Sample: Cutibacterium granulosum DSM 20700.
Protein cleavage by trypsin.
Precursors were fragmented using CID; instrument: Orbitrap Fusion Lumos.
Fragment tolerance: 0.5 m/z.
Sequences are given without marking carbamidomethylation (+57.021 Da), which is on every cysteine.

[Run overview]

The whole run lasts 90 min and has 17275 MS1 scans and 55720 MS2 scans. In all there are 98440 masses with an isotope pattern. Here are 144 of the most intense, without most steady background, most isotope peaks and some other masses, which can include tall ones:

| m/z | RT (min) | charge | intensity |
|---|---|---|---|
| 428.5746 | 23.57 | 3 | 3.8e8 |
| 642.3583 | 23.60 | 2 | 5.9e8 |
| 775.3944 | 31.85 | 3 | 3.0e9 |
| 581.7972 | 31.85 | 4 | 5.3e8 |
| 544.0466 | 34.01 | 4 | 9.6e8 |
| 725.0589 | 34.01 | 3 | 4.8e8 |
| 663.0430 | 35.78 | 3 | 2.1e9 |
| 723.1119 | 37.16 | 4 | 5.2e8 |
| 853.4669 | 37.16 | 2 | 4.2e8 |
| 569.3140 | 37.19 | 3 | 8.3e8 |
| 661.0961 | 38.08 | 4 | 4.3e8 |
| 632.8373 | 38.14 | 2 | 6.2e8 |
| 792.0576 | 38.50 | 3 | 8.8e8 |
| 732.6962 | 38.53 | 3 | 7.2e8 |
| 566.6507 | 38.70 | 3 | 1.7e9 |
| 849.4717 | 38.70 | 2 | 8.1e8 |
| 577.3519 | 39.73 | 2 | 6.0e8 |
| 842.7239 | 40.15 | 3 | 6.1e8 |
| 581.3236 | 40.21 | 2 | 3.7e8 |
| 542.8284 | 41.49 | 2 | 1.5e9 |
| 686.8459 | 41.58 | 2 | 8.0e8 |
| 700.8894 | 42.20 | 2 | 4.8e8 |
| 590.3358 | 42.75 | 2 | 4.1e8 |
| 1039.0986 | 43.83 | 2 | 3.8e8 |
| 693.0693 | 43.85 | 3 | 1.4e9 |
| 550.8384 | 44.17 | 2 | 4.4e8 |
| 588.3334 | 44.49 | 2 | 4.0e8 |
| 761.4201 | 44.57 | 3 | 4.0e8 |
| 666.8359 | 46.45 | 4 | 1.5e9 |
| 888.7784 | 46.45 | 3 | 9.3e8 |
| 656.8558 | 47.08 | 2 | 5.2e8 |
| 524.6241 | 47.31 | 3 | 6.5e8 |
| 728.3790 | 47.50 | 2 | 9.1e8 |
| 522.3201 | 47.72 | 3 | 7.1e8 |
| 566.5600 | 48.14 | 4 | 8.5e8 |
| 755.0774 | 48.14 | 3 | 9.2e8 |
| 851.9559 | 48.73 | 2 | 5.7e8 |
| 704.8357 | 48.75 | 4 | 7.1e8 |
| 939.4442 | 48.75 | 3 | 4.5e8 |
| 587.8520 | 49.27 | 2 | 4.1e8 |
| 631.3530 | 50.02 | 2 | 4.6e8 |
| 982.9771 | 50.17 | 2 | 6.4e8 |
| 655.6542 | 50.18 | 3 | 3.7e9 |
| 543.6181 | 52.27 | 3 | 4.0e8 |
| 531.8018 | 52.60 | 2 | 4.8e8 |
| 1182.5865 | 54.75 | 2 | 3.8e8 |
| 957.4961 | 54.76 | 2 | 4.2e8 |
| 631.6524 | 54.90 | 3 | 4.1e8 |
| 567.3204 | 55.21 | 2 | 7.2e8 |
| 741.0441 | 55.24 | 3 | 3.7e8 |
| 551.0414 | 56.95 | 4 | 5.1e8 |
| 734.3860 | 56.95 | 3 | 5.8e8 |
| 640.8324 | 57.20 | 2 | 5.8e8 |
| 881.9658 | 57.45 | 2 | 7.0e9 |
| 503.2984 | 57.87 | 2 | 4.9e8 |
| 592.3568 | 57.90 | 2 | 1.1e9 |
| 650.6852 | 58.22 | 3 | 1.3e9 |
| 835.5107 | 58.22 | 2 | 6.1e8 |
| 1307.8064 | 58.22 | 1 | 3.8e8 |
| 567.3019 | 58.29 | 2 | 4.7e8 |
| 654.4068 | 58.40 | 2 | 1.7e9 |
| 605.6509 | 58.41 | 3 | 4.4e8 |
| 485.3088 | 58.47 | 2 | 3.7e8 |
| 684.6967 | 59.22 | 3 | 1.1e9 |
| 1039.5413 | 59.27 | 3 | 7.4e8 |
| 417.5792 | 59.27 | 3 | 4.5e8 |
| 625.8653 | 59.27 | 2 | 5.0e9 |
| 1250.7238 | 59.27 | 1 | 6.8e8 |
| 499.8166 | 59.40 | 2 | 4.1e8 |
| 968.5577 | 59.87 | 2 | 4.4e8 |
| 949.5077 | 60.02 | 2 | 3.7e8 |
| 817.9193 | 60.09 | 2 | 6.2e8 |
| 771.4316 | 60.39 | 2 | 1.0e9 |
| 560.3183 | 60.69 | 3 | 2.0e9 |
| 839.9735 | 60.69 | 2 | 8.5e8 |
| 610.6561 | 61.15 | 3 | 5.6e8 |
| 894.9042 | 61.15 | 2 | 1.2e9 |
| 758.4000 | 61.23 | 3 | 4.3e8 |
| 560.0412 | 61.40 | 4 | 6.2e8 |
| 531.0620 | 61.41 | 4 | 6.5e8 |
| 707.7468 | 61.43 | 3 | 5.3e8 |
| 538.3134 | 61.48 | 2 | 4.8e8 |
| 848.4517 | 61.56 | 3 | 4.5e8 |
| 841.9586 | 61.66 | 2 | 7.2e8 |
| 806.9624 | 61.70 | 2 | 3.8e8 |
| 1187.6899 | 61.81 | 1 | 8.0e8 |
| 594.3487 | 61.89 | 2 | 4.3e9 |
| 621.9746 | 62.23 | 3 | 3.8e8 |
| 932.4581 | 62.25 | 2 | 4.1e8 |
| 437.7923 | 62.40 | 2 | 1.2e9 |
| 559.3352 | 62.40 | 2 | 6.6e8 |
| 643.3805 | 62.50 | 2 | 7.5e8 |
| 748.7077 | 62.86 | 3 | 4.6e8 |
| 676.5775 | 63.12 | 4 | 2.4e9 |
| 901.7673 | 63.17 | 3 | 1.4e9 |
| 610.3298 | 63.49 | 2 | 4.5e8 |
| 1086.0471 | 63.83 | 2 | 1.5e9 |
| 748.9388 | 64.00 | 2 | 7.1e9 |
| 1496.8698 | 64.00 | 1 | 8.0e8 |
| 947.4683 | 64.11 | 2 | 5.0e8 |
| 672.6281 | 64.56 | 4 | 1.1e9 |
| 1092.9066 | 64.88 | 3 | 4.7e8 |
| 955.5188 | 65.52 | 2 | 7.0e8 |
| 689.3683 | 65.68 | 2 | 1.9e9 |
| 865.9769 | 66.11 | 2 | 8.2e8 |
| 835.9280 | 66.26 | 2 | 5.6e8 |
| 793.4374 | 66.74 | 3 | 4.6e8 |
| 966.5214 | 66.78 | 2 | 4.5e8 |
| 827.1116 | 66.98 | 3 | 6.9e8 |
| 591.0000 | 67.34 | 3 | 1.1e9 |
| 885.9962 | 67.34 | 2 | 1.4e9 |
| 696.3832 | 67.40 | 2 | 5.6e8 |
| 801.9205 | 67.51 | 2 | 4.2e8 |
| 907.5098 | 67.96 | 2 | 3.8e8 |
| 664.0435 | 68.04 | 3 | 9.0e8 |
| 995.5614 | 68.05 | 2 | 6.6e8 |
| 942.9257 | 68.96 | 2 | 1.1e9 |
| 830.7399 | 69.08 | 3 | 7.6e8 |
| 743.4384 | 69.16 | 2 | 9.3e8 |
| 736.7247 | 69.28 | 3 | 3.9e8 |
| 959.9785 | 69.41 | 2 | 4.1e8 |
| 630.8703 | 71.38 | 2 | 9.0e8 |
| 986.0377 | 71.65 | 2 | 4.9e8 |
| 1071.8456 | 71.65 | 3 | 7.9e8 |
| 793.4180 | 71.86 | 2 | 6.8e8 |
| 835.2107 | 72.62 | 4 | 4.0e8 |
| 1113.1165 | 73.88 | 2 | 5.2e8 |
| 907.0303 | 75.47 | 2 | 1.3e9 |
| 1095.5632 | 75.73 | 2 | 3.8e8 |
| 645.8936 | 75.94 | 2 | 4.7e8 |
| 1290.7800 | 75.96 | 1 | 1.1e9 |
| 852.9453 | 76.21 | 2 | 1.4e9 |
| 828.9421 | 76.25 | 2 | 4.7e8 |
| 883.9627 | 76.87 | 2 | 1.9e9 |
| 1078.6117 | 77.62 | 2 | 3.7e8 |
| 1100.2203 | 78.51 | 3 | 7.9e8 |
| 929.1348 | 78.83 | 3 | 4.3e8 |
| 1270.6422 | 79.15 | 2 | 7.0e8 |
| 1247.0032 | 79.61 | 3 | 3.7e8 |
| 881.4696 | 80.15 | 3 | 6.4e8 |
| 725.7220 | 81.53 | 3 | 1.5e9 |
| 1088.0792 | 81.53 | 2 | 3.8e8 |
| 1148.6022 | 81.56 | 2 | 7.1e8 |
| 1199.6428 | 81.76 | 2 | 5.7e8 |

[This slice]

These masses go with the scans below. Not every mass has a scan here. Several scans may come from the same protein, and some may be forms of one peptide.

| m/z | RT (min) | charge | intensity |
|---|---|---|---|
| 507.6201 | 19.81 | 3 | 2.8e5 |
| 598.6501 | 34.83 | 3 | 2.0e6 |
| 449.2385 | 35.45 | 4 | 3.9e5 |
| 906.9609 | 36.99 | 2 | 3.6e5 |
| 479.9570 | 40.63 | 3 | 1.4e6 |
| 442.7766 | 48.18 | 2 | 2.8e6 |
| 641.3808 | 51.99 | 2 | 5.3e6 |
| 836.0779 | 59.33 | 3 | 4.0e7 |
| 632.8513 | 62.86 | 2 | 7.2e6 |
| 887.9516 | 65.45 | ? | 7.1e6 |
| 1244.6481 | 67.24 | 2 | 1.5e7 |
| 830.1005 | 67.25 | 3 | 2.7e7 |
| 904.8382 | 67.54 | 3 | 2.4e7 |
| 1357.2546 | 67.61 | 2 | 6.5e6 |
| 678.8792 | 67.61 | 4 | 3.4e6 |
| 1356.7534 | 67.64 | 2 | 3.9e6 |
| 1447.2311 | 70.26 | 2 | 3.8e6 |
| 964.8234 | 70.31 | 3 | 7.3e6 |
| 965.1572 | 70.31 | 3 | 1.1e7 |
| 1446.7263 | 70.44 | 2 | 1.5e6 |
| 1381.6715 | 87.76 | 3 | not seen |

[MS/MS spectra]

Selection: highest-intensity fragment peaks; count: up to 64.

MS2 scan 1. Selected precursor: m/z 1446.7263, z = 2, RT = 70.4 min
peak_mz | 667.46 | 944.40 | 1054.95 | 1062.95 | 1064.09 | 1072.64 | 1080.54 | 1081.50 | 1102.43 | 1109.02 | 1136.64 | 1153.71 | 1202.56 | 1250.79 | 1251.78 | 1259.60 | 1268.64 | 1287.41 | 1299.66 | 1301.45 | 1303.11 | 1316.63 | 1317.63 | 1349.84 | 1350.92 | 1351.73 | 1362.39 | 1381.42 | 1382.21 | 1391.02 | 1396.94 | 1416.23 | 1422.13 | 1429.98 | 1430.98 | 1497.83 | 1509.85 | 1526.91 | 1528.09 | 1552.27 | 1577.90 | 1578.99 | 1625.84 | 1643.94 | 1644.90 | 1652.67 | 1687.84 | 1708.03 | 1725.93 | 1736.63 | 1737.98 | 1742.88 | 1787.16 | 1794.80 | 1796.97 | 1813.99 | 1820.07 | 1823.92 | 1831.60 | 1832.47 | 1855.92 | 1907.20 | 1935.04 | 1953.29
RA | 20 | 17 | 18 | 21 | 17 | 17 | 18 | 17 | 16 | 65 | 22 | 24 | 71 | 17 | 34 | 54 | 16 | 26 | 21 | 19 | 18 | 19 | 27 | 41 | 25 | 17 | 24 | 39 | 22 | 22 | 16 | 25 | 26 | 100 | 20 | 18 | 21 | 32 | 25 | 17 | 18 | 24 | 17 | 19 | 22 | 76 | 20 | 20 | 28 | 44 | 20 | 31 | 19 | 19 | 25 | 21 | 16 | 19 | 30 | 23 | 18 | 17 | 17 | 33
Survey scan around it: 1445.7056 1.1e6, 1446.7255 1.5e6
Peptide call: MIDLTQIQHAVVQVELNRPTDTQEN
Match probability: 0.90
Also possible: nothing close
Protein: Ribosome maturation factor RimP (rimP, A0A9X5R210)
Assignments:
m/z 1349.84: b12+
m/z 1381.42: y24++
m/z 1350.92: b12+ iso1
m/z 1299.66: y11-NH3+
m/z 1687.84: b15-H2O+
m/z 1316.63: y11+
m/z 1794.80: y16-H2O+
m/z 1080.54: b9+
m/z 1250.79: b11+
m/z 1625.84: y14-NH3+

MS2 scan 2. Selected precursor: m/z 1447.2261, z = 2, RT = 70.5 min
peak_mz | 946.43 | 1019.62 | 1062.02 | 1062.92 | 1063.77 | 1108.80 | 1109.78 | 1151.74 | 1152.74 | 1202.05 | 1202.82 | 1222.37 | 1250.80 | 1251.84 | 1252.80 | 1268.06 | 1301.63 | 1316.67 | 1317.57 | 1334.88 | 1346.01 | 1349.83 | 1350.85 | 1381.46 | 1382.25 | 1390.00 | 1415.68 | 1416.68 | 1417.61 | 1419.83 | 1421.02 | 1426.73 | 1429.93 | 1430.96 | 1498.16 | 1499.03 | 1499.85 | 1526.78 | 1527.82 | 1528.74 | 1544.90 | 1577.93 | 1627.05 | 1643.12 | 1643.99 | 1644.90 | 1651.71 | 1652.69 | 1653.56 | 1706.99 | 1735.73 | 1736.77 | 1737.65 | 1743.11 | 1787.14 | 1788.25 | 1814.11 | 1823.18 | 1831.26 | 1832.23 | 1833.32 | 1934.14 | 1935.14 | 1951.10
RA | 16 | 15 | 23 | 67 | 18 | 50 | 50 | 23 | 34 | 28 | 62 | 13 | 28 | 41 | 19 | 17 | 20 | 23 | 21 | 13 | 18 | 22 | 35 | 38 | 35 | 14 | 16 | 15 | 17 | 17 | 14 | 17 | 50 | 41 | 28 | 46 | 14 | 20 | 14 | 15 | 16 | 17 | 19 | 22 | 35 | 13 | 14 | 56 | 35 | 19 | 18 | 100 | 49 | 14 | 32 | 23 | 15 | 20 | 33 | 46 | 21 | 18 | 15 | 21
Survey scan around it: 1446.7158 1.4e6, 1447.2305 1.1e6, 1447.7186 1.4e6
Peptide call: MIDLTQIQHAVVQVELN[Deamidated]RPTDTQEN
Match probability: 0.60
Also possible: MIDLTQIQHAVVQ[Deamidated]VELNRPTDTQEN - 0.20; MIDLTQIQHAVVQVELNRPTDTQ[Deamidated]EN - 0.05; something unlisted - 0.15
The site of the modification is ambiguous.
Protein: Ribosome maturation factor RimP (rimP, A0A9X5R210)
Assignments for the leading candidate:
m/z 1381.46: b24++
m/z 1643.99: y14+
m/z 1250.80: b11+
m/z 1151.74: b10+
m/z 1349.83: b12+
m/z 1951.10: y17+
m/z 1526.78: y13-H2O+
m/z 1934.14: b17+
m/z 1268.06: y22++
m/z 1544.90: y13+
m/z 1935.14: b17+ iso1
m/z 1814.11: y16+
m/z 1743.11: y15+
m/z 1527.82: y13-H2O+ iso1
m/z 1644.90: y14+ iso1

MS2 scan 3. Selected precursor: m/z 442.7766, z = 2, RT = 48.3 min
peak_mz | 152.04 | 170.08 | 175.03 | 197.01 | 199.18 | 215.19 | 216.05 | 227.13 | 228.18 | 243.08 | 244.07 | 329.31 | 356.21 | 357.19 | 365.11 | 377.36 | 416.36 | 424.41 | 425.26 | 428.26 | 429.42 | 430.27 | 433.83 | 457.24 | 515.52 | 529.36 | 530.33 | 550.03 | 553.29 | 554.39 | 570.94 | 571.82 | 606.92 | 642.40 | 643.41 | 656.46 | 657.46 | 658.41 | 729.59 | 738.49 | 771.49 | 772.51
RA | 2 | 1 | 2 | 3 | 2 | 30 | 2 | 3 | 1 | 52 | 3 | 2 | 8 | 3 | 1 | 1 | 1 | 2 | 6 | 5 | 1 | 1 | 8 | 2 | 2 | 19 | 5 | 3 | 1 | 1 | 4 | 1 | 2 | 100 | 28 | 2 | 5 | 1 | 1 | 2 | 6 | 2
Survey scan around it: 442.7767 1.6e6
Peptide call: none found

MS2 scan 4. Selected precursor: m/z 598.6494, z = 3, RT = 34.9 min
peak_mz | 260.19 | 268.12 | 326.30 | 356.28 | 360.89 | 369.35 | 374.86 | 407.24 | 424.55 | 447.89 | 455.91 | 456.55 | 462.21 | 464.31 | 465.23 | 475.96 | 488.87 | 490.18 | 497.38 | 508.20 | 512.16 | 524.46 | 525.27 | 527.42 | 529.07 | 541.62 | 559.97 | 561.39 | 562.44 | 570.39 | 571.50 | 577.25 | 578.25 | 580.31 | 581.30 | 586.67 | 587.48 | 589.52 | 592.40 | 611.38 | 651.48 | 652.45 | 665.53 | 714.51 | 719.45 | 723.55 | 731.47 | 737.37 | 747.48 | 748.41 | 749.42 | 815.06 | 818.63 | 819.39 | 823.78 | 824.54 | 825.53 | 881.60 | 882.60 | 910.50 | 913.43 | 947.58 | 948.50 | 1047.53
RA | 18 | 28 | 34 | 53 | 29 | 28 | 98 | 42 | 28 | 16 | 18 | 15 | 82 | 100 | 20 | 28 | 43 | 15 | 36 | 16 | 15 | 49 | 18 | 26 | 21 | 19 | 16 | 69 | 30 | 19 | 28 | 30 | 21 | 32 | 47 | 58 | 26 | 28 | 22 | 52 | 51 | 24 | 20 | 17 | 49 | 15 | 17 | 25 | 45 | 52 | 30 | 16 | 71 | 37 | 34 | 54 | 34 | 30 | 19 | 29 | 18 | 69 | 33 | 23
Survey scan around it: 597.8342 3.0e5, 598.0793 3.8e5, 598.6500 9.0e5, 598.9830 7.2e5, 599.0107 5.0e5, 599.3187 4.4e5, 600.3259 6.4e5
Peptide call: RVEPEHVEAWVTVSR
Match probability: 0.99
Also possible: nothing close
Protein: Bacterial transcription activator, effector binding domain-containing protein (H641_02743, U1GLH5)
Assignments:
m/z 464.31: b4-H2O+
m/z 374.86: b6++
m/z 462.21: y4+
m/z 818.63: y7+
m/z 561.39: y5+
m/z 947.58: y8+
m/z 611.38: b5+
m/z 748.41: b6+
m/z 524.46: b9++
m/z 747.48: y6+
m/z 488.87: b8++
m/z 326.30: b8+++
m/z 948.50: y8+ iso1
m/z 749.42: b6+ iso1
m/z 562.44: y5+ iso1
m/z 424.55: b7++
m/z 1047.53: b9+
m/z 592.40: y10++
m/z 465.23: b4-H2O+ iso1

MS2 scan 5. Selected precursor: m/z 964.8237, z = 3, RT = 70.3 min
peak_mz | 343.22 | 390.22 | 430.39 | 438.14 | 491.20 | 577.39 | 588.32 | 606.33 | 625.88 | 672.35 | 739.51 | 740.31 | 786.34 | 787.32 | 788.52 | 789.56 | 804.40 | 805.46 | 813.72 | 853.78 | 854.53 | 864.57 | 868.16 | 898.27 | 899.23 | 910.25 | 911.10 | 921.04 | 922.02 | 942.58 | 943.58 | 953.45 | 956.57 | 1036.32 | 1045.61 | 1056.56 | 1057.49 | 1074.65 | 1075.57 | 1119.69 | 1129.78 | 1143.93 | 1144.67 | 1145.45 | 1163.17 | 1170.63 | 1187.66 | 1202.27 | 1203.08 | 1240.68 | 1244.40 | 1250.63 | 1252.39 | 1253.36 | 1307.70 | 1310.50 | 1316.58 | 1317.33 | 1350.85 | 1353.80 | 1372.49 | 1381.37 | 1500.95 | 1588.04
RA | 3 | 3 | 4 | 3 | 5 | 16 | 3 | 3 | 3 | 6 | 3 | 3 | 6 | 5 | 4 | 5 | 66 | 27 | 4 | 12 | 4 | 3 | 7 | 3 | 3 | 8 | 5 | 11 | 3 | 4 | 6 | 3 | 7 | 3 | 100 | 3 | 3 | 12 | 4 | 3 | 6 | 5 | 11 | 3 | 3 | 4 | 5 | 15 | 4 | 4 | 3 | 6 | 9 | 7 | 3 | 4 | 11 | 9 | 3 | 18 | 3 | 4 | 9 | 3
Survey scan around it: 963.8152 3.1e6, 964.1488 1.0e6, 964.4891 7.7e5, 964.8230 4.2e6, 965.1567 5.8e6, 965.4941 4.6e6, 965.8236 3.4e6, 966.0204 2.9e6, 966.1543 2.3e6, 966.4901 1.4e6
Peptide call: MIDLTQIQHAVVQVELNRPTDTQEN
Match probability: 0.90
Also possible: nothing close
Protein: Ribosome maturation factor RimP (rimP, A0A9X5R210)
Assignments:
m/z 804.40: y7+
m/z 805.46: y7+ iso1
m/z 1074.65: y9+
m/z 853.78: b15++
m/z 1316.58: y11+
m/z 921.04: b24+++
m/z 1252.39: b22++
m/z 910.25: b16++
m/z 786.34: y7-H2O+
m/z 943.58: b8+
m/z 1250.63: b11+
m/z 491.20: y4+
m/z 1187.66: y10+
m/z 1170.63: y10-NH3+
m/z 1075.57: y9+ iso1
m/z 1057.49: y9-NH3+
m/z 739.51: b13++
m/z 588.32: y5-H2O+
m/z 390.22: y3+
m/z 606.33: y5+
m/z 1056.56: y9-H2O+
m/z 625.88: b11++

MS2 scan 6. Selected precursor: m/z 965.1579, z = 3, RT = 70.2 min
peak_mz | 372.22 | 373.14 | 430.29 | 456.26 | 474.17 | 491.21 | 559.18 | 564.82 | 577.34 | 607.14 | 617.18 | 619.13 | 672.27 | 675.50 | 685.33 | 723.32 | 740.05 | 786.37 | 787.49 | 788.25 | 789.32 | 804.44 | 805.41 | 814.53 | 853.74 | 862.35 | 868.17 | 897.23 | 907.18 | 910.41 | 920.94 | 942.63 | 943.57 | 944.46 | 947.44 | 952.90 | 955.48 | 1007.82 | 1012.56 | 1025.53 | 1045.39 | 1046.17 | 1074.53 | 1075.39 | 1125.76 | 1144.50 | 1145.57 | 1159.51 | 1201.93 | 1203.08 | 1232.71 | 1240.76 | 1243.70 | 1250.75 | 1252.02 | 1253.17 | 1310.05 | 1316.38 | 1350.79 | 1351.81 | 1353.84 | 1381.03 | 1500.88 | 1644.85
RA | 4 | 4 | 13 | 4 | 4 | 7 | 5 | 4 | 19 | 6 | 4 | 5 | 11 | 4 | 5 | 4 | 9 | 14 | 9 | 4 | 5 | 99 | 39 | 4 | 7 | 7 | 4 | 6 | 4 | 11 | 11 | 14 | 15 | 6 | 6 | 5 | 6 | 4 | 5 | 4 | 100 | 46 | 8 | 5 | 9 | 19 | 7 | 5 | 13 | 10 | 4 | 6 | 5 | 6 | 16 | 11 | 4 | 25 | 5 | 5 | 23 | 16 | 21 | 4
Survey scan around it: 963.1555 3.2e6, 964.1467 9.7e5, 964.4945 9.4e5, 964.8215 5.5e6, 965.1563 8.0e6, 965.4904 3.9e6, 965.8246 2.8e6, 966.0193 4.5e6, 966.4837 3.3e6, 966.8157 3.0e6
Peptide call: MIDLTQ[Deamidated]IQHAVVQVELNRPTDTQEN
Match probability: 0.30
Also possible: MIDLTQIQHAVVQVELNRPTDTQEN as its M+1 isotope - 0.20; MIDLTQIQ[Deamidated]HAVVQVELNRPTDTQEN - 0.20; MIDLTQIQHAVVQ[Deamidated]VELNRPTDTQEN - 0.15
Either deamidation, or the instrument picked a heavier isotope.
Protein: Ribosome maturation factor RimP (rimP, A0A9X5R210)
Assignments for the leading candidate:
m/z 1045.39: b18++
m/z 804.44: y7+
m/z 805.41: y7+ iso1
m/z 1316.38: y23-H2O++ or y11+
m/z 1144.50: b20++
m/z 943.57: y8-NH3+
m/z 942.63: y8-H2O+
m/z 786.37: y7-H2O+
m/z 1201.93: b21++ or y21-H2O++
m/z 910.41: b16++
m/z 740.05: b13++
m/z 1074.53: y9+
m/z 491.21: y4+
m/z 1351.81: b12+ iso1
m/z 1075.39: y9+ iso1
m/z 1350.79: b12+
m/z 685.33: b6-H2O+
m/z 1243.70: b22-H2O++
m/z 907.18: y16++
m/z 474.17: y4-NH3+
m/z 373.14: y3-NH3+
m/z 372.22: y3-H2O+

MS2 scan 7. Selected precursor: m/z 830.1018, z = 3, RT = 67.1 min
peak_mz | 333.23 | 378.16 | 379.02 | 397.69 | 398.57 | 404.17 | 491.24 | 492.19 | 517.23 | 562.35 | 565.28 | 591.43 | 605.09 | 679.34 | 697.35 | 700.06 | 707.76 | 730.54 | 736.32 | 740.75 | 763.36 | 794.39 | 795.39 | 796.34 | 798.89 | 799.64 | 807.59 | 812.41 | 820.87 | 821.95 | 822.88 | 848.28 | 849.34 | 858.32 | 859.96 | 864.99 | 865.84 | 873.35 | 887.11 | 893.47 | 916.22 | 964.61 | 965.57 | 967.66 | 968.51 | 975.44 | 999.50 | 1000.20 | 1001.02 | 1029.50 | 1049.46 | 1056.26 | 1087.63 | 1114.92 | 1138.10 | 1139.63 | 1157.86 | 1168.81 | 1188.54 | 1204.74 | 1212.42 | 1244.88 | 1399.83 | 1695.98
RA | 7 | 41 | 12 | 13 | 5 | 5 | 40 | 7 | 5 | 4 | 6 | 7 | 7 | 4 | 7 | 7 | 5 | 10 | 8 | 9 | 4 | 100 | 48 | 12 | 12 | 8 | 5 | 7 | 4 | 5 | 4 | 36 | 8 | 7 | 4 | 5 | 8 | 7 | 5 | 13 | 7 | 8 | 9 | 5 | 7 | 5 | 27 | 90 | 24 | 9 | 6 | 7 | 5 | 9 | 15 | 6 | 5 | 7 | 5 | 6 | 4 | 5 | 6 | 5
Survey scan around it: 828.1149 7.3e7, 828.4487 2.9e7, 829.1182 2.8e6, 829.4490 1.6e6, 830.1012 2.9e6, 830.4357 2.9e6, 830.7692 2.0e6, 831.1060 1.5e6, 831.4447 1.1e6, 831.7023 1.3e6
Peptide call: DVYLPADVRPGDLIAVPGSGAYSR
Match probability: 0.99
Also possible: nothing close
Protein: Diaminopimelate decarboxylase (lysA, U1GIG6)
Assignments:
m/z 794.39: y8+
m/z 795.39: y8+ iso1
m/z 378.16: b3+
m/z 491.24: b4+
m/z 848.28: b16++
m/z 999.50: y20++
m/z 1138.10: y22++
m/z 893.47: y9+
m/z 397.69: y8++
m/z 798.89: b15++
m/z 379.02: b3+ iso1
m/z 730.54: y15++
m/z 1029.50: b9+
m/z 964.61: y10+
m/z 799.64: y16-H2O++
m/z 697.35: y7+
m/z 873.35: b8+
m/z 1056.26: y21++
m/z 492.19: b4+ iso1
m/z 968.51: b19++
m/z 1157.86: b23++
m/z 679.34: y7-H2O+

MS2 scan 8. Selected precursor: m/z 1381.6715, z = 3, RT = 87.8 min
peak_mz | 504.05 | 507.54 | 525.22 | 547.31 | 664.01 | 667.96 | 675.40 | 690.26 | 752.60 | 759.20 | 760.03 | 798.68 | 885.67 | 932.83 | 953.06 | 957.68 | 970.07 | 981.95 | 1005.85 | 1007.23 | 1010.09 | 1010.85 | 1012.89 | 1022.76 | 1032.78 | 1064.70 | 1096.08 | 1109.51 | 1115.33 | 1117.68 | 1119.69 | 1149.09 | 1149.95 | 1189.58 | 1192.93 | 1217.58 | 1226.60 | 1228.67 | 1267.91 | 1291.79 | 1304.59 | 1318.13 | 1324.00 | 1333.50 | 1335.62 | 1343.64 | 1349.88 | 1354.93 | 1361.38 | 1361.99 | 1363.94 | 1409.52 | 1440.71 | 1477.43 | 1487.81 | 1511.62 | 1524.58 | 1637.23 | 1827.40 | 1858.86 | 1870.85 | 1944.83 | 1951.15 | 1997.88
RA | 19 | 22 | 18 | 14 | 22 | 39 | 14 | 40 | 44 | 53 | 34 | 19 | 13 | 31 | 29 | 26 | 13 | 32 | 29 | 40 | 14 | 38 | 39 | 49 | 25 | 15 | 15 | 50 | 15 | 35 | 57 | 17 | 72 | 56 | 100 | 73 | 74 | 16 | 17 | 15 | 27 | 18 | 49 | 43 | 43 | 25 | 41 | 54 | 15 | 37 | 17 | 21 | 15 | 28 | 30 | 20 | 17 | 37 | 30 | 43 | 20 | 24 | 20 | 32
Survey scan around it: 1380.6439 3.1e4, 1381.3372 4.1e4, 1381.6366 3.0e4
Peptide call: none found

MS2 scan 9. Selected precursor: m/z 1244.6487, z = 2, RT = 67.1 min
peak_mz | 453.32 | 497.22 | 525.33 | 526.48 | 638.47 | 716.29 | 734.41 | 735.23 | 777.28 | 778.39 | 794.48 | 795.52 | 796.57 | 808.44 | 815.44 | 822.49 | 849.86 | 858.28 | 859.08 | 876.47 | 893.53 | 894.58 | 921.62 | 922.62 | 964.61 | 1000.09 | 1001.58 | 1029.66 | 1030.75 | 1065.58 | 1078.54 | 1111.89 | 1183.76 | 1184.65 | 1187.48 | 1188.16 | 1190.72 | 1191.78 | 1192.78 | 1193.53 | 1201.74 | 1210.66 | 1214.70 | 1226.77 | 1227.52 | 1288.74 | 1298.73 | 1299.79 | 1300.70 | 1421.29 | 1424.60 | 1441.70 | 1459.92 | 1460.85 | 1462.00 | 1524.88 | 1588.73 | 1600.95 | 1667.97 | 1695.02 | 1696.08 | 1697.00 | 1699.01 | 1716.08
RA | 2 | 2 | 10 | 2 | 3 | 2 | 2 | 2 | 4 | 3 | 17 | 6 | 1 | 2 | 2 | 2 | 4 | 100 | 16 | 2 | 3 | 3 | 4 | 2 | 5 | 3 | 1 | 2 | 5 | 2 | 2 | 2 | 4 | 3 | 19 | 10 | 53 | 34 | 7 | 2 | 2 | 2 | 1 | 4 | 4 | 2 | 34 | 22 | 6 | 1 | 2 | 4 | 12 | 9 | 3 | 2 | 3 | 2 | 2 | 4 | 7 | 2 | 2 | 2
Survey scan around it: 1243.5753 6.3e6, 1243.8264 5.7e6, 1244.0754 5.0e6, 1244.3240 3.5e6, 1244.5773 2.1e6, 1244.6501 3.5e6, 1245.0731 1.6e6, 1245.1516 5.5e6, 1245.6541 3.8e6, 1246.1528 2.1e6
The same neutral mass as scan 7, in a different charge state and at about the same time. The peaks in common include that scan's b9+, y8+, y9+ and y10+.
Peptide call: DVYLPADVRPGDLIAVPGSGAYSR
Match probability: 0.90
Also possible: nothing close
Protein: Diaminopimelate decarboxylase (lysA, U1GIG6)
Assignments:
m/z 858.28: y17++
m/z 1190.72: y12+
m/z 1298.73: b12+
m/z 1191.78: y12+ iso1
m/z 1299.79: b12+ iso1
m/z 1187.48: y23++
m/z 794.48: y8+
m/z 1459.92: y15+
m/z 1460.85: y15+ iso1
m/z 795.52: y8+ iso1
m/z 964.61: y10+
m/z 1183.76: b11+
m/z 1695.02: b16+
m/z 1184.65: b11+ iso1
m/z 893.53: y9+
m/z 1029.66: b9+
m/z 1524.88: b14+

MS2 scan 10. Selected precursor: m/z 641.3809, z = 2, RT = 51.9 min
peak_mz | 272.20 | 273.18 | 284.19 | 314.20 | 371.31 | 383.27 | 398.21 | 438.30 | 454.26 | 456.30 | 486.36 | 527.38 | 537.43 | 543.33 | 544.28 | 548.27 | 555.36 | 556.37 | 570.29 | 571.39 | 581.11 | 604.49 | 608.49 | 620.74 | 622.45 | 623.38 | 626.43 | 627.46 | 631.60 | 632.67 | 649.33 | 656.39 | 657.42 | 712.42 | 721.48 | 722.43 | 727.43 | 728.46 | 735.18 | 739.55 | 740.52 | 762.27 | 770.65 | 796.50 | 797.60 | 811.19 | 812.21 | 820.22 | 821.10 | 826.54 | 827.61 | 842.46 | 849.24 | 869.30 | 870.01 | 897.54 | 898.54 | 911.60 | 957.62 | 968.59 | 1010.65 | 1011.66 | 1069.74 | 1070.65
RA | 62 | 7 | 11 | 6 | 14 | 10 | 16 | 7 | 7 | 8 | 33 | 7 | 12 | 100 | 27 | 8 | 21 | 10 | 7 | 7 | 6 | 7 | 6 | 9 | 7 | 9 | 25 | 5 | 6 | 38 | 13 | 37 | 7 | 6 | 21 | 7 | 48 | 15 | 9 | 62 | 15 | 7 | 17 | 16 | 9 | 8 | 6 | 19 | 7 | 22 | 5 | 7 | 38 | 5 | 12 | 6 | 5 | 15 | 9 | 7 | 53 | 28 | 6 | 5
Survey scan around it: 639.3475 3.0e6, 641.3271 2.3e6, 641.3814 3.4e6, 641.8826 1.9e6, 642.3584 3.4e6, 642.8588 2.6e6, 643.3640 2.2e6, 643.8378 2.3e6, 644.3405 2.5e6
Peptide call: VLTAAVALGDVPR
Match probability: 0.99
Also possible: nothing close
Protein: DEAD/DEAH box helicase (L860_08395, A0A9X5LST0)
Assignments:
m/z 543.33: y5+
m/z 272.20: y2+
m/z 739.55: b8+
m/z 1010.65: b11+
m/z 727.43: y7+
m/z 632.67: prec-H2O++
m/z 656.39: y6+
m/z 486.36: y4+
m/z 1011.66: b11+ iso1
m/z 544.28: y5+ iso1
m/z 626.43: b7+
m/z 826.54: y8+
m/z 721.48: b8-H2O+
m/z 555.36: b6+
m/z 796.50: b9+
m/z 740.52: b8+ iso1
m/z 728.46: y7+ iso1
m/z 911.60: b10+
m/z 371.31: y3+
m/z 537.43: b6-H2O+
m/z 556.37: b6+ iso1
m/z 797.60: b9+ iso1
m/z 456.30: b5+
m/z 438.30: b5-H2O+
m/z 968.59: y10+
m/z 527.38: a6+
m/z 657.42: y6+ iso1
m/z 722.43: b8-H2O+ iso1
m/z 897.54: y9+
m/z 608.49: b7-H2O+
m/z 1069.74: y11+
m/z 314.20: b3+
m/z 827.61: y8+ iso1
m/z 627.46: b7+ iso1

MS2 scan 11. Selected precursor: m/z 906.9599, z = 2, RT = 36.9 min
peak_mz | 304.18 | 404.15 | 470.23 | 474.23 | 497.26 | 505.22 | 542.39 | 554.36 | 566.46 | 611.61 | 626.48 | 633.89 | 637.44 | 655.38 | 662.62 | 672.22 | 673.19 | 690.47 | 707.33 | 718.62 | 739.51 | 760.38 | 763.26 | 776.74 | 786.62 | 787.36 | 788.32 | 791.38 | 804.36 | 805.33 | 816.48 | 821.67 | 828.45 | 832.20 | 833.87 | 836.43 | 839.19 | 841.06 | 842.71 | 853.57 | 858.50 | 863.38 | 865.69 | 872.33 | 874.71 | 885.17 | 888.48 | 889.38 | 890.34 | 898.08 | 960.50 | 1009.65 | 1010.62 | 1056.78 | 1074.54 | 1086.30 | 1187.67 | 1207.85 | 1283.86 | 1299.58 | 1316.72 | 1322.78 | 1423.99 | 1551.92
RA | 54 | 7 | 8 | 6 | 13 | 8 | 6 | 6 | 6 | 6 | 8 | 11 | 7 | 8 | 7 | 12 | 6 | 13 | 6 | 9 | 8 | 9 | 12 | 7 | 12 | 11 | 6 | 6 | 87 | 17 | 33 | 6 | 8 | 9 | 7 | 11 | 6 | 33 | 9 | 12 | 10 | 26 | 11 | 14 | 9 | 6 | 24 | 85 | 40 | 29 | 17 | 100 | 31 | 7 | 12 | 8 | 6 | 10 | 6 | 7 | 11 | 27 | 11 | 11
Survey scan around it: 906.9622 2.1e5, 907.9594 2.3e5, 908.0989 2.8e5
Compared with scan 5, the neutral mass is about 1079.54 Da lighter. Shared peaks include scan 5's y7+, y9+, y10+ and y11+.
Peptide call: AVVQVELNRPTDTQEN
Match probability: 0.99
Also possible: nothing close
Protein: Ribosome maturation factor RimP (rimP, A0A9X5R210)
Assignments:
m/z 1009.65: b9+
m/z 804.36: y7+
m/z 841.06: b15++
m/z 1010.62: b9+ iso1
m/z 898.08: prec-H2O++
m/z 1322.78: b12+
m/z 805.33: y7+ iso1
m/z 960.50: y8+
m/z 497.26: b5+
m/z 1074.54: y9+
m/z 853.57: b8+
m/z 836.43: b8-NH3+
m/z 1316.72: y11+
m/z 787.36: y7-NH3+
m/z 1551.92: b14+
m/z 1207.85: b11+
m/z 739.51: b7+
m/z 626.48: b6+
m/z 1299.58: y11-NH3+
m/z 788.32: y7-NH3+ iso1
m/z 1187.67: y10+
m/z 707.33: y6+
m/z 474.23: y4-NH3+

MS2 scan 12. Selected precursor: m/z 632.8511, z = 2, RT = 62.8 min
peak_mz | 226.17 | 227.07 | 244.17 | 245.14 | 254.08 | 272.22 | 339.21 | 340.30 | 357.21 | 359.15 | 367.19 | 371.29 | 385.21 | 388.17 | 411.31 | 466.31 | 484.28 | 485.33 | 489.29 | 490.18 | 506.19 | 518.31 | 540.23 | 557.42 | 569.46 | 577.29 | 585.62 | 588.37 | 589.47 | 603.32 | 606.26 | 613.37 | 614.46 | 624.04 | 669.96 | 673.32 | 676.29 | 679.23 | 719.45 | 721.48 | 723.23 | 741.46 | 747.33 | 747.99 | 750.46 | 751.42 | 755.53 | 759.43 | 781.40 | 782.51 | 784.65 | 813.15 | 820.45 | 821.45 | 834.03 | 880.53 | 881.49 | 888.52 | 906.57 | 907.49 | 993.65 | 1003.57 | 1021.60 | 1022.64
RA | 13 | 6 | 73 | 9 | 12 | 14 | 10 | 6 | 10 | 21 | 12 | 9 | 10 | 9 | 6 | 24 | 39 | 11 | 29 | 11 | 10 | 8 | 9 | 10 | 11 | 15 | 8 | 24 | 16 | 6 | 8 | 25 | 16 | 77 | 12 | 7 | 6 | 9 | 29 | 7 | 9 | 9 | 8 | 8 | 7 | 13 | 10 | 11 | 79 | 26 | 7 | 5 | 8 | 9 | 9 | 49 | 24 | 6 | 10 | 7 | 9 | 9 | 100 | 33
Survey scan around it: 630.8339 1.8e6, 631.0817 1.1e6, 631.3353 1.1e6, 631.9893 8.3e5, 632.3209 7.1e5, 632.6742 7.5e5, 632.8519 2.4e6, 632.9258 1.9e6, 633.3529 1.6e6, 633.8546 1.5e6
Peptide call: IGTLVFGAFDPK
Match probability: 0.99
Also possible: nothing close
Protein: tRNA-specific adenosine deaminase (tadA, U1GJB1)
Assignments:
m/z 1021.60: b10+
m/z 781.40: y7+
m/z 624.04: prec-H2O++
m/z 244.17: y2+ or a3+
m/z 880.53: y8+
m/z 484.28: b5+
m/z 1022.64: b10+ iso1
m/z 489.29: y4-NH3+
m/z 782.51: y7+ iso1
m/z 613.37: b6-H2O+
m/z 881.49: y8+ iso1
m/z 466.31: b5-H2O+
m/z 359.15: y3+
m/z 577.29: y5+
m/z 272.22: b3+
m/z 226.17: y2-H2O+
m/z 254.08: b3-H2O+
m/z 367.19: b4-H2O+
m/z 485.33: b5+ iso1
m/z 490.18: y4-NH3+ iso1
m/z 759.43: b8+
m/z 385.21: b4+
m/z 906.57: b9+
m/z 506.19: y4+
m/z 357.21: a4+
m/z 993.65: y9+
m/z 741.46: b8-H2O+
m/z 1003.57: b10-H2O+
m/z 907.49: b9+ iso1
m/z 603.32: a6+
m/z 888.52: b9-H2O+

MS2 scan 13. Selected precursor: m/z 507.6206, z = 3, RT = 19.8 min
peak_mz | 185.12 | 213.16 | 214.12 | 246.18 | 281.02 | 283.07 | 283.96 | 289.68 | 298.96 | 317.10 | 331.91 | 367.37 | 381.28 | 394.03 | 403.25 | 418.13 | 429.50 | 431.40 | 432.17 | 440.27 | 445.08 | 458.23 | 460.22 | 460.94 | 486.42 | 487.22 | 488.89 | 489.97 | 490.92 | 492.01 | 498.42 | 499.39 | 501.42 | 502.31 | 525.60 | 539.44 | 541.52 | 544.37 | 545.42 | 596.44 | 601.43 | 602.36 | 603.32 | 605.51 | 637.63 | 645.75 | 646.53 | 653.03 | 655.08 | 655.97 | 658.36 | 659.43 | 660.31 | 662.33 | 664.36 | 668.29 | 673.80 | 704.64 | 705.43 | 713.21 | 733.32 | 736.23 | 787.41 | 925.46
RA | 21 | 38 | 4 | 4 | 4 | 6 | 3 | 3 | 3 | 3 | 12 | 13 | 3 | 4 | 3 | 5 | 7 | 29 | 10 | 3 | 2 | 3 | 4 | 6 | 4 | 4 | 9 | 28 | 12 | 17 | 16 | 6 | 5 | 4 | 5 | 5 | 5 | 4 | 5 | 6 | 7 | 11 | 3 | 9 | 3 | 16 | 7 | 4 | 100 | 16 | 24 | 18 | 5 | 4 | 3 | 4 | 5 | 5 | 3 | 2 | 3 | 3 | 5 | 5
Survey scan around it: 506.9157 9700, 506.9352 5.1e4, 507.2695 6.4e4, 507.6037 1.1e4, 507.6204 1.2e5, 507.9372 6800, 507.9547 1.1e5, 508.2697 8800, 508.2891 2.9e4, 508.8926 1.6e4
Peptide call: IVVQVEAAN[Deamidated]SKPHK
Match probability: 0.95
Also possible: nothing close
Protein: Ribosome maturation factor RimP (rimP, A0A9X5R210)
Assignments:
m/z 655.08: y12++
m/z 213.16: b2+
m/z 185.12: a2+
m/z 492.01: y9++
m/z 645.75: y12-H2O++
m/z 605.51: y11++
m/z 925.46: b9+
m/z 539.44: b5+
m/z 541.52: y10++
m/z 668.29: b6+
m/z 381.28: y3+
m/z 440.27: b4+

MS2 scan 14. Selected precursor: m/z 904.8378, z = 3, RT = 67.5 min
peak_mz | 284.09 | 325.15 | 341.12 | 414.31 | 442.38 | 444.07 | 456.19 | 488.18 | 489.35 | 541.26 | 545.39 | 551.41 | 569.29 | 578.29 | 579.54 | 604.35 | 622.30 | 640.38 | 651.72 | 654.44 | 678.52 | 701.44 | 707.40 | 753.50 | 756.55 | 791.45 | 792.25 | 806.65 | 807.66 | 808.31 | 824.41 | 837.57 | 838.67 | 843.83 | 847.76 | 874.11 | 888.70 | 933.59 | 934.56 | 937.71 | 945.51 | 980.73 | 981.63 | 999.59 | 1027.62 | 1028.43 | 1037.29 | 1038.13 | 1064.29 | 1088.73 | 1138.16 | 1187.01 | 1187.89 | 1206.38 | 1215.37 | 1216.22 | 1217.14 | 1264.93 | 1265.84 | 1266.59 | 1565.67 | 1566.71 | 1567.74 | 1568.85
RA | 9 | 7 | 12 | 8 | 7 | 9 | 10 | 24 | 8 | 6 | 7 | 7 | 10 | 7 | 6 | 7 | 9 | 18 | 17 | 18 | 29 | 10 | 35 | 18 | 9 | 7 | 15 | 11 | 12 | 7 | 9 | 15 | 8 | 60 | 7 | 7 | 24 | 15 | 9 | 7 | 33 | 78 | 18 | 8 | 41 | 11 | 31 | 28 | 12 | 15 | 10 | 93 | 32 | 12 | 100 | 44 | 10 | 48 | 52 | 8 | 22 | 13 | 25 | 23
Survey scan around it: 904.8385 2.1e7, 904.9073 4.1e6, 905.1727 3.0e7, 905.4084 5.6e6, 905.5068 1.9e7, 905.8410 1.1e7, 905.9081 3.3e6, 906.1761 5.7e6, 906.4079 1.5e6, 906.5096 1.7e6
Peptide call: AIVGPTTLALYTVGTVKPVDLDGGAQR
Match probability: 0.99
Also possible: nothing close
Protein: Diaminopimelate decarboxylase (lysA, U1GIG6)
Assignments:
m/z 1215.37: y24++
m/z 1187.01: y23++
m/z 980.73: y19++
m/z 843.83: b17++ or y25+++
m/z 1264.93: y25++
m/z 1027.62: y10+
m/z 1037.29: y20++
m/z 678.52: y13++
m/z 888.70: y17++
m/z 488.18: y5+
m/z 640.38: b7+
m/z 654.44: y19+++
m/z 753.50: b8+
m/z 341.12: b4+
m/z 806.65: b9-H2O+ or y16++
m/z 1028.43: y10+ iso1
m/z 1138.16: y22++
m/z 622.30: b7-H2O+
m/z 284.09: b3+
m/z 756.55: y15++
m/z 824.41: b9+
m/z 489.35: y5+ iso1
m/z 414.31: y4-NH3+
m/z 578.29: y11++
m/z 937.71: b10+
m/z 791.45: y23+++

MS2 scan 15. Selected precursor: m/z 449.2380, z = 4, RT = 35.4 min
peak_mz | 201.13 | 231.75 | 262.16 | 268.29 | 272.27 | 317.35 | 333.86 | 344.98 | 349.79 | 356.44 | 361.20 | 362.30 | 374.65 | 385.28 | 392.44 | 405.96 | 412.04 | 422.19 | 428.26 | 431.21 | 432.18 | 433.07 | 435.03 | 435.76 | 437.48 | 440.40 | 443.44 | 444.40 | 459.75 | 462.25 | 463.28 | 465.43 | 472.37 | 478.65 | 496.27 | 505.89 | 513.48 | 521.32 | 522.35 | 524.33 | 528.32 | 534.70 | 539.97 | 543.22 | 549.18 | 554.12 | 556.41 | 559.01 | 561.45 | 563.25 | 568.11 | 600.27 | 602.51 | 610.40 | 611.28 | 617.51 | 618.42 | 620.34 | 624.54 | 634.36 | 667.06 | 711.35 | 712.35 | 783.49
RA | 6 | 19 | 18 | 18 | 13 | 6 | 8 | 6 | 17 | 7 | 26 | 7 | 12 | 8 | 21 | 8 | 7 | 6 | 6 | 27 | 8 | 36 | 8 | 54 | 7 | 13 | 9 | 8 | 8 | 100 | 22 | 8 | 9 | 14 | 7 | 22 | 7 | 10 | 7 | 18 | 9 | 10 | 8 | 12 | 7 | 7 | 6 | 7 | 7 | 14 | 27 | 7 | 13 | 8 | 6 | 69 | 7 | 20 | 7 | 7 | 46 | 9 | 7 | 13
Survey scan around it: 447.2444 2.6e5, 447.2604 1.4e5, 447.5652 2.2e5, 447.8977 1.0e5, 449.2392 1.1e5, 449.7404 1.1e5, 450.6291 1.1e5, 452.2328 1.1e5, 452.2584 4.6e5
Peptide call: RVEPEHVEAWVTVSR
Match probability: 0.99
Also possible: nothing close
Protein: Bacterial transcription activator, effector binding domain-containing protein (H641_02743, U1GLH5)
Assignments:
m/z 462.25: y4+
m/z 617.51: b10++
m/z 667.06: b11++
m/z 361.20: y3+
m/z 463.28: y4+ iso1
m/z 231.75: y4++
m/z 262.16: y2+
m/z 543.22: y5-H2O+
m/z 374.65: b6++ or y6++
m/z 385.28: b3+
m/z 561.45: y5+
m/z 362.30: y3+ iso1

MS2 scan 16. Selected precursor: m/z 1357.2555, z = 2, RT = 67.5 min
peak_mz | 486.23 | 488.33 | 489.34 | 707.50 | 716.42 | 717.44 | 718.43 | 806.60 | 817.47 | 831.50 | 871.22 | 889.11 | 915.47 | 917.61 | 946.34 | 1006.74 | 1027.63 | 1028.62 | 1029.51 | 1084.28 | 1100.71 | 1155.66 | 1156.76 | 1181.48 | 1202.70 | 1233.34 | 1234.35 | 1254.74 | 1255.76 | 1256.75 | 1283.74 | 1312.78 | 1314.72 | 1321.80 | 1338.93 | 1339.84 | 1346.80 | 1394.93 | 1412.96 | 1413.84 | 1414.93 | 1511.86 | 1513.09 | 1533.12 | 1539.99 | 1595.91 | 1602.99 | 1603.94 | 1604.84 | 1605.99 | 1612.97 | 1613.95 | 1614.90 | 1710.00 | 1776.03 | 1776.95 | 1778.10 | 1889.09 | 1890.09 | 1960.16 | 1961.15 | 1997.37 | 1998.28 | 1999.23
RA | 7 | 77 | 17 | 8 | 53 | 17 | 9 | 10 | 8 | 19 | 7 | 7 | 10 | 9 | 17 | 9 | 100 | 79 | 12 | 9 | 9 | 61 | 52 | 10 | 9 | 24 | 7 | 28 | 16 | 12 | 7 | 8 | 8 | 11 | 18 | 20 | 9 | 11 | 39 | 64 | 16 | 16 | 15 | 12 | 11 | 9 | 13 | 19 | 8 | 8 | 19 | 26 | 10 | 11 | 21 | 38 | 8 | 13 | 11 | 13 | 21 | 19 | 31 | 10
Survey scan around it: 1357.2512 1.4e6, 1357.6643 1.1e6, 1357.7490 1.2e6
Peptide call: AIVGPTTLALYTVGTVKPVDLDGGAQR as its M+1 isotope
Match probability: 0.90
Also possible: nothing close
Protein: Diaminopimelate decarboxylase (lysA, U1GIG6)
Assignments:
m/z 1027.63: y10+
m/z 1028.62: y10+ iso1
m/z 488.33: y5+
m/z 1155.66: y11+
m/z 716.42: y7+
m/z 1156.76: y11+ iso1
m/z 1412.96: y14+
m/z 1254.74: y12+
m/z 1776.03: y17+
m/z 1339.84: b14-H2O+
m/z 1612.97: y16+
m/z 831.50: y8+
m/z 1997.37: b20+
m/z 717.44: y7+ iso1
m/z 489.34: y5+ iso1
m/z 1255.76: y12+ iso1
m/z 1511.86: y15+
m/z 1960.16: y19+
m/z 1889.09: y18+
m/z 1890.09: y18+ iso1
m/z 1539.99: b16-H2O+
m/z 806.60: b9-H2O+
m/z 1595.91: y16-NH3+
m/z 1100.71: b11+
m/z 1283.74: b13-NH3+

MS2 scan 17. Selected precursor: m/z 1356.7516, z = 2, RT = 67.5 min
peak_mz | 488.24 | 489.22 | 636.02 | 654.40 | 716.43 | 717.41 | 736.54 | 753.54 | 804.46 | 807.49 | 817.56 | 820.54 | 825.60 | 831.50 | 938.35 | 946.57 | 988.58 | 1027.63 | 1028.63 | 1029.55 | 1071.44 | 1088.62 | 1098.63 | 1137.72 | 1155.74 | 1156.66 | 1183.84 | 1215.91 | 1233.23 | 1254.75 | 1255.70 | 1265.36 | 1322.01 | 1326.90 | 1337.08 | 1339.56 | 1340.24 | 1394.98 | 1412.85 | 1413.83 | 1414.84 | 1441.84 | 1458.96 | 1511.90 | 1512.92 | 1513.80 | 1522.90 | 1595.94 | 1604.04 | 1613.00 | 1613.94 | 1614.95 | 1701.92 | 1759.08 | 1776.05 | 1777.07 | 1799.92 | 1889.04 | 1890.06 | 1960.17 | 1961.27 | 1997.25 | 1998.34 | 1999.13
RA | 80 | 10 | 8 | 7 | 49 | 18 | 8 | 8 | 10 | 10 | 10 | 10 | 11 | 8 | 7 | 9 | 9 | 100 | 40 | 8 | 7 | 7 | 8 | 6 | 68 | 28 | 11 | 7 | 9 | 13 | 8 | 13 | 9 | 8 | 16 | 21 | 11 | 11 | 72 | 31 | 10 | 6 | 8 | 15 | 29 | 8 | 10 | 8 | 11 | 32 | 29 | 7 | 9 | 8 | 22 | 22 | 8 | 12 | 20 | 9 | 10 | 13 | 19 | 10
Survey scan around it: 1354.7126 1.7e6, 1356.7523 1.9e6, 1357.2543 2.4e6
The same neutral mass as scan 14, at another charge and at about the same time. Shared peaks include that scan's b8+, y5+ and y10+.
Peptide call: AIVGPTTLALYTVGTVKPVDLDGGAQR
Match probability: 0.99
Also possible: nothing close
Protein: Diaminopimelate decarboxylase (lysA, U1GIG6)
Assignments:
m/z 1027.63: y10+
m/z 488.24: y5+
m/z 1412.85: y14+
m/z 1155.74: y11+
m/z 716.43: y7+
m/z 1028.63: y10+ iso1
m/z 1613.00: y16+
m/z 1413.83: y14+ iso1
m/z 1613.94: y16+ iso1
m/z 1156.66: y11+ iso1
m/z 1776.05: y17+
m/z 1777.07: y17+ iso1
m/z 1998.34: b20+ iso1
m/z 717.41: y7+ iso1
m/z 1511.90: y15+
m/z 1997.25: b20+
m/z 1254.75: y12+
m/z 1889.04: y18+
m/z 1183.84: b12-H2O+
m/z 1961.27: y19+ iso1
m/z 489.22: y5+ iso1
m/z 1960.17: y19+
m/z 736.54: b8-NH3+
m/z 1595.94: y16-NH3+
m/z 753.54: b8+
m/z 831.50: y8+
m/z 1255.70: y12+ iso1
m/z 1458.96: b15+
m/z 1759.08: y17-NH3+
m/z 1441.84: b15-NH3+
m/z 1137.72: y11-H2O+

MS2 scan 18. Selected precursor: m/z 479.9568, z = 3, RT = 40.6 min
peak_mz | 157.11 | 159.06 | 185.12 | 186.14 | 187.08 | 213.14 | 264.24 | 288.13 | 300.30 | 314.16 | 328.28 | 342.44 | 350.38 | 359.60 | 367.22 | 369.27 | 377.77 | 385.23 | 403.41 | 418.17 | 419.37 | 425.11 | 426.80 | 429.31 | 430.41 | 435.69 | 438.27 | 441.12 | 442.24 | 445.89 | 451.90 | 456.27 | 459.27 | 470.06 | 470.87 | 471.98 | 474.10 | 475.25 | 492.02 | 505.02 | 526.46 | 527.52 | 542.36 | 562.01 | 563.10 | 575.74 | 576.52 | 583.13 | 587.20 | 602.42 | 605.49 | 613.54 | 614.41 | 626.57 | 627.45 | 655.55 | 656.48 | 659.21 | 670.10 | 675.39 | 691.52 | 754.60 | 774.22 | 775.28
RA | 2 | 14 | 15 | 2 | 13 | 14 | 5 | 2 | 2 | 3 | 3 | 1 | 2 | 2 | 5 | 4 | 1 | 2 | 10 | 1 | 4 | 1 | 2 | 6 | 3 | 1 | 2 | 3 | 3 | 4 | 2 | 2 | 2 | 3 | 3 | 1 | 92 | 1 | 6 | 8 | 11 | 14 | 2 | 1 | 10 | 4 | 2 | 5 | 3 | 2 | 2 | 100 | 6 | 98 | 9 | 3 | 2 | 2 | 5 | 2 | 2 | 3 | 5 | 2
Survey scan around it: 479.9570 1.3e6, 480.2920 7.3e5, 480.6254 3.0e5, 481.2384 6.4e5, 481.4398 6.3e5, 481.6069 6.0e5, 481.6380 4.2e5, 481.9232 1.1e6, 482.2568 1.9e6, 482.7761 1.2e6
Peptide call: VLTAAVALGDVPRR
Match probability: 0.99
Also possible: nothing close
Protein: DEAD/DEAH box helicase (L860_08395, A0A9X5LST0)
Assignments:
m/z 613.54: y12++
m/z 626.57: b7+
m/z 474.10: prec-H2O+++
m/z 185.12: a2+
m/z 527.52: y4+ or y10++
m/z 213.14: b2+
m/z 563.10: y11++
m/z 627.45: b7+ iso1
m/z 492.02: y9++
m/z 670.10: y13++

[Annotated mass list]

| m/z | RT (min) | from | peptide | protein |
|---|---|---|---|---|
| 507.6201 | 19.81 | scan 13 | IVVQVEAAN[Deamidated]SKPHK | rimP |
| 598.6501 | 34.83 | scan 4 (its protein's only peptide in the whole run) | RVEPEHVEAWVTVSR | Bacterial transcription activator, effector binding domain-containing protein (U1GLH5) (rests on one peptide) |
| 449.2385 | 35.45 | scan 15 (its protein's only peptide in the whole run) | RVEPEHVEAWVTVSR | Bacterial transcription activator, effector binding domain-containing protein (U1GLH5) (rests on one peptide) |
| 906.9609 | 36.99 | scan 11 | AVVQVELNRPTDTQEN | rimP |
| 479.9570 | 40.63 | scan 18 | VLTAAVALGDVPRR | DEAD/DEAH box helicase (A0A9X5LST0) |
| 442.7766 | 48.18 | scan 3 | unlabelled | - |
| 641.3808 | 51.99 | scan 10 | VLTAAVALGDVPR | DEAD/DEAH box helicase (A0A9X5LST0) |
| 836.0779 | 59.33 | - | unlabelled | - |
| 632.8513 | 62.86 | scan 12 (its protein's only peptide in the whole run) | IGTLVFGAFDPK | tadA (rests on one peptide) |
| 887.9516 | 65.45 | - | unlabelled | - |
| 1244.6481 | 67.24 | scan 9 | DVYLPADVRPGDLIAVPGSGAYSR | lysA |
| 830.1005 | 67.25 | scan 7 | DVYLPADVRPGDLIAVPGSGAYSR | lysA |
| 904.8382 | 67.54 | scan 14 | AIVGPTTLALYTVGTVKPVDLDGGAQR | lysA |
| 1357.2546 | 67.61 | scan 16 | AIVGPTTLALYTVGTVKPVDLDGGAQR as its M+1 isotope | lysA |
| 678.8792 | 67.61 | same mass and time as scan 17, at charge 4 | AIVGPTTLALYTVGTVKPVDLDGGAQR | lysA |
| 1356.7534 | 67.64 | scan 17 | AIVGPTTLALYTVGTVKPVDLDGGAQR | lysA |
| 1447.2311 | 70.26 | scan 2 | MIDLTQIQHAVVQVELN[Deamidated]RPTDTQEN (site uncertain) | rimP |
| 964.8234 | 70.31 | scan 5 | MIDLTQIQHAVVQVELNRPTDTQEN | rimP |
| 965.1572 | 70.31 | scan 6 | MIDLTQ[Deamidated]IQHAVVQVELNRPTDTQEN (uncertain) | rimP |
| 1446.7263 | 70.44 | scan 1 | MIDLTQIQHAVVQVELNRPTDTQEN | rimP |
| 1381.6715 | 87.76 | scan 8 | unlabelled | - |

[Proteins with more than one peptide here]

- Scans 1, 2, 5, 6, 11 and 13: 3 peptides of Ribosome maturation factor RimP (rimP, A0A9X5R210). These scans cover residues 127-140 and 147-171 of its 171 residues.
- Scans 7, 9, 14, 16 and 17: 2 peptides of Diaminopimelate decarboxylase (lysA, U1GIG6). These scans cover residues 323-349 and 403-426 of its 474 residues.
- Scans 10 and 18: 2 peptides of DEAD/DEAH box helicase (L860_08395, A0A9X5LST0). These scans cover residues 64-77 of its 706 residues.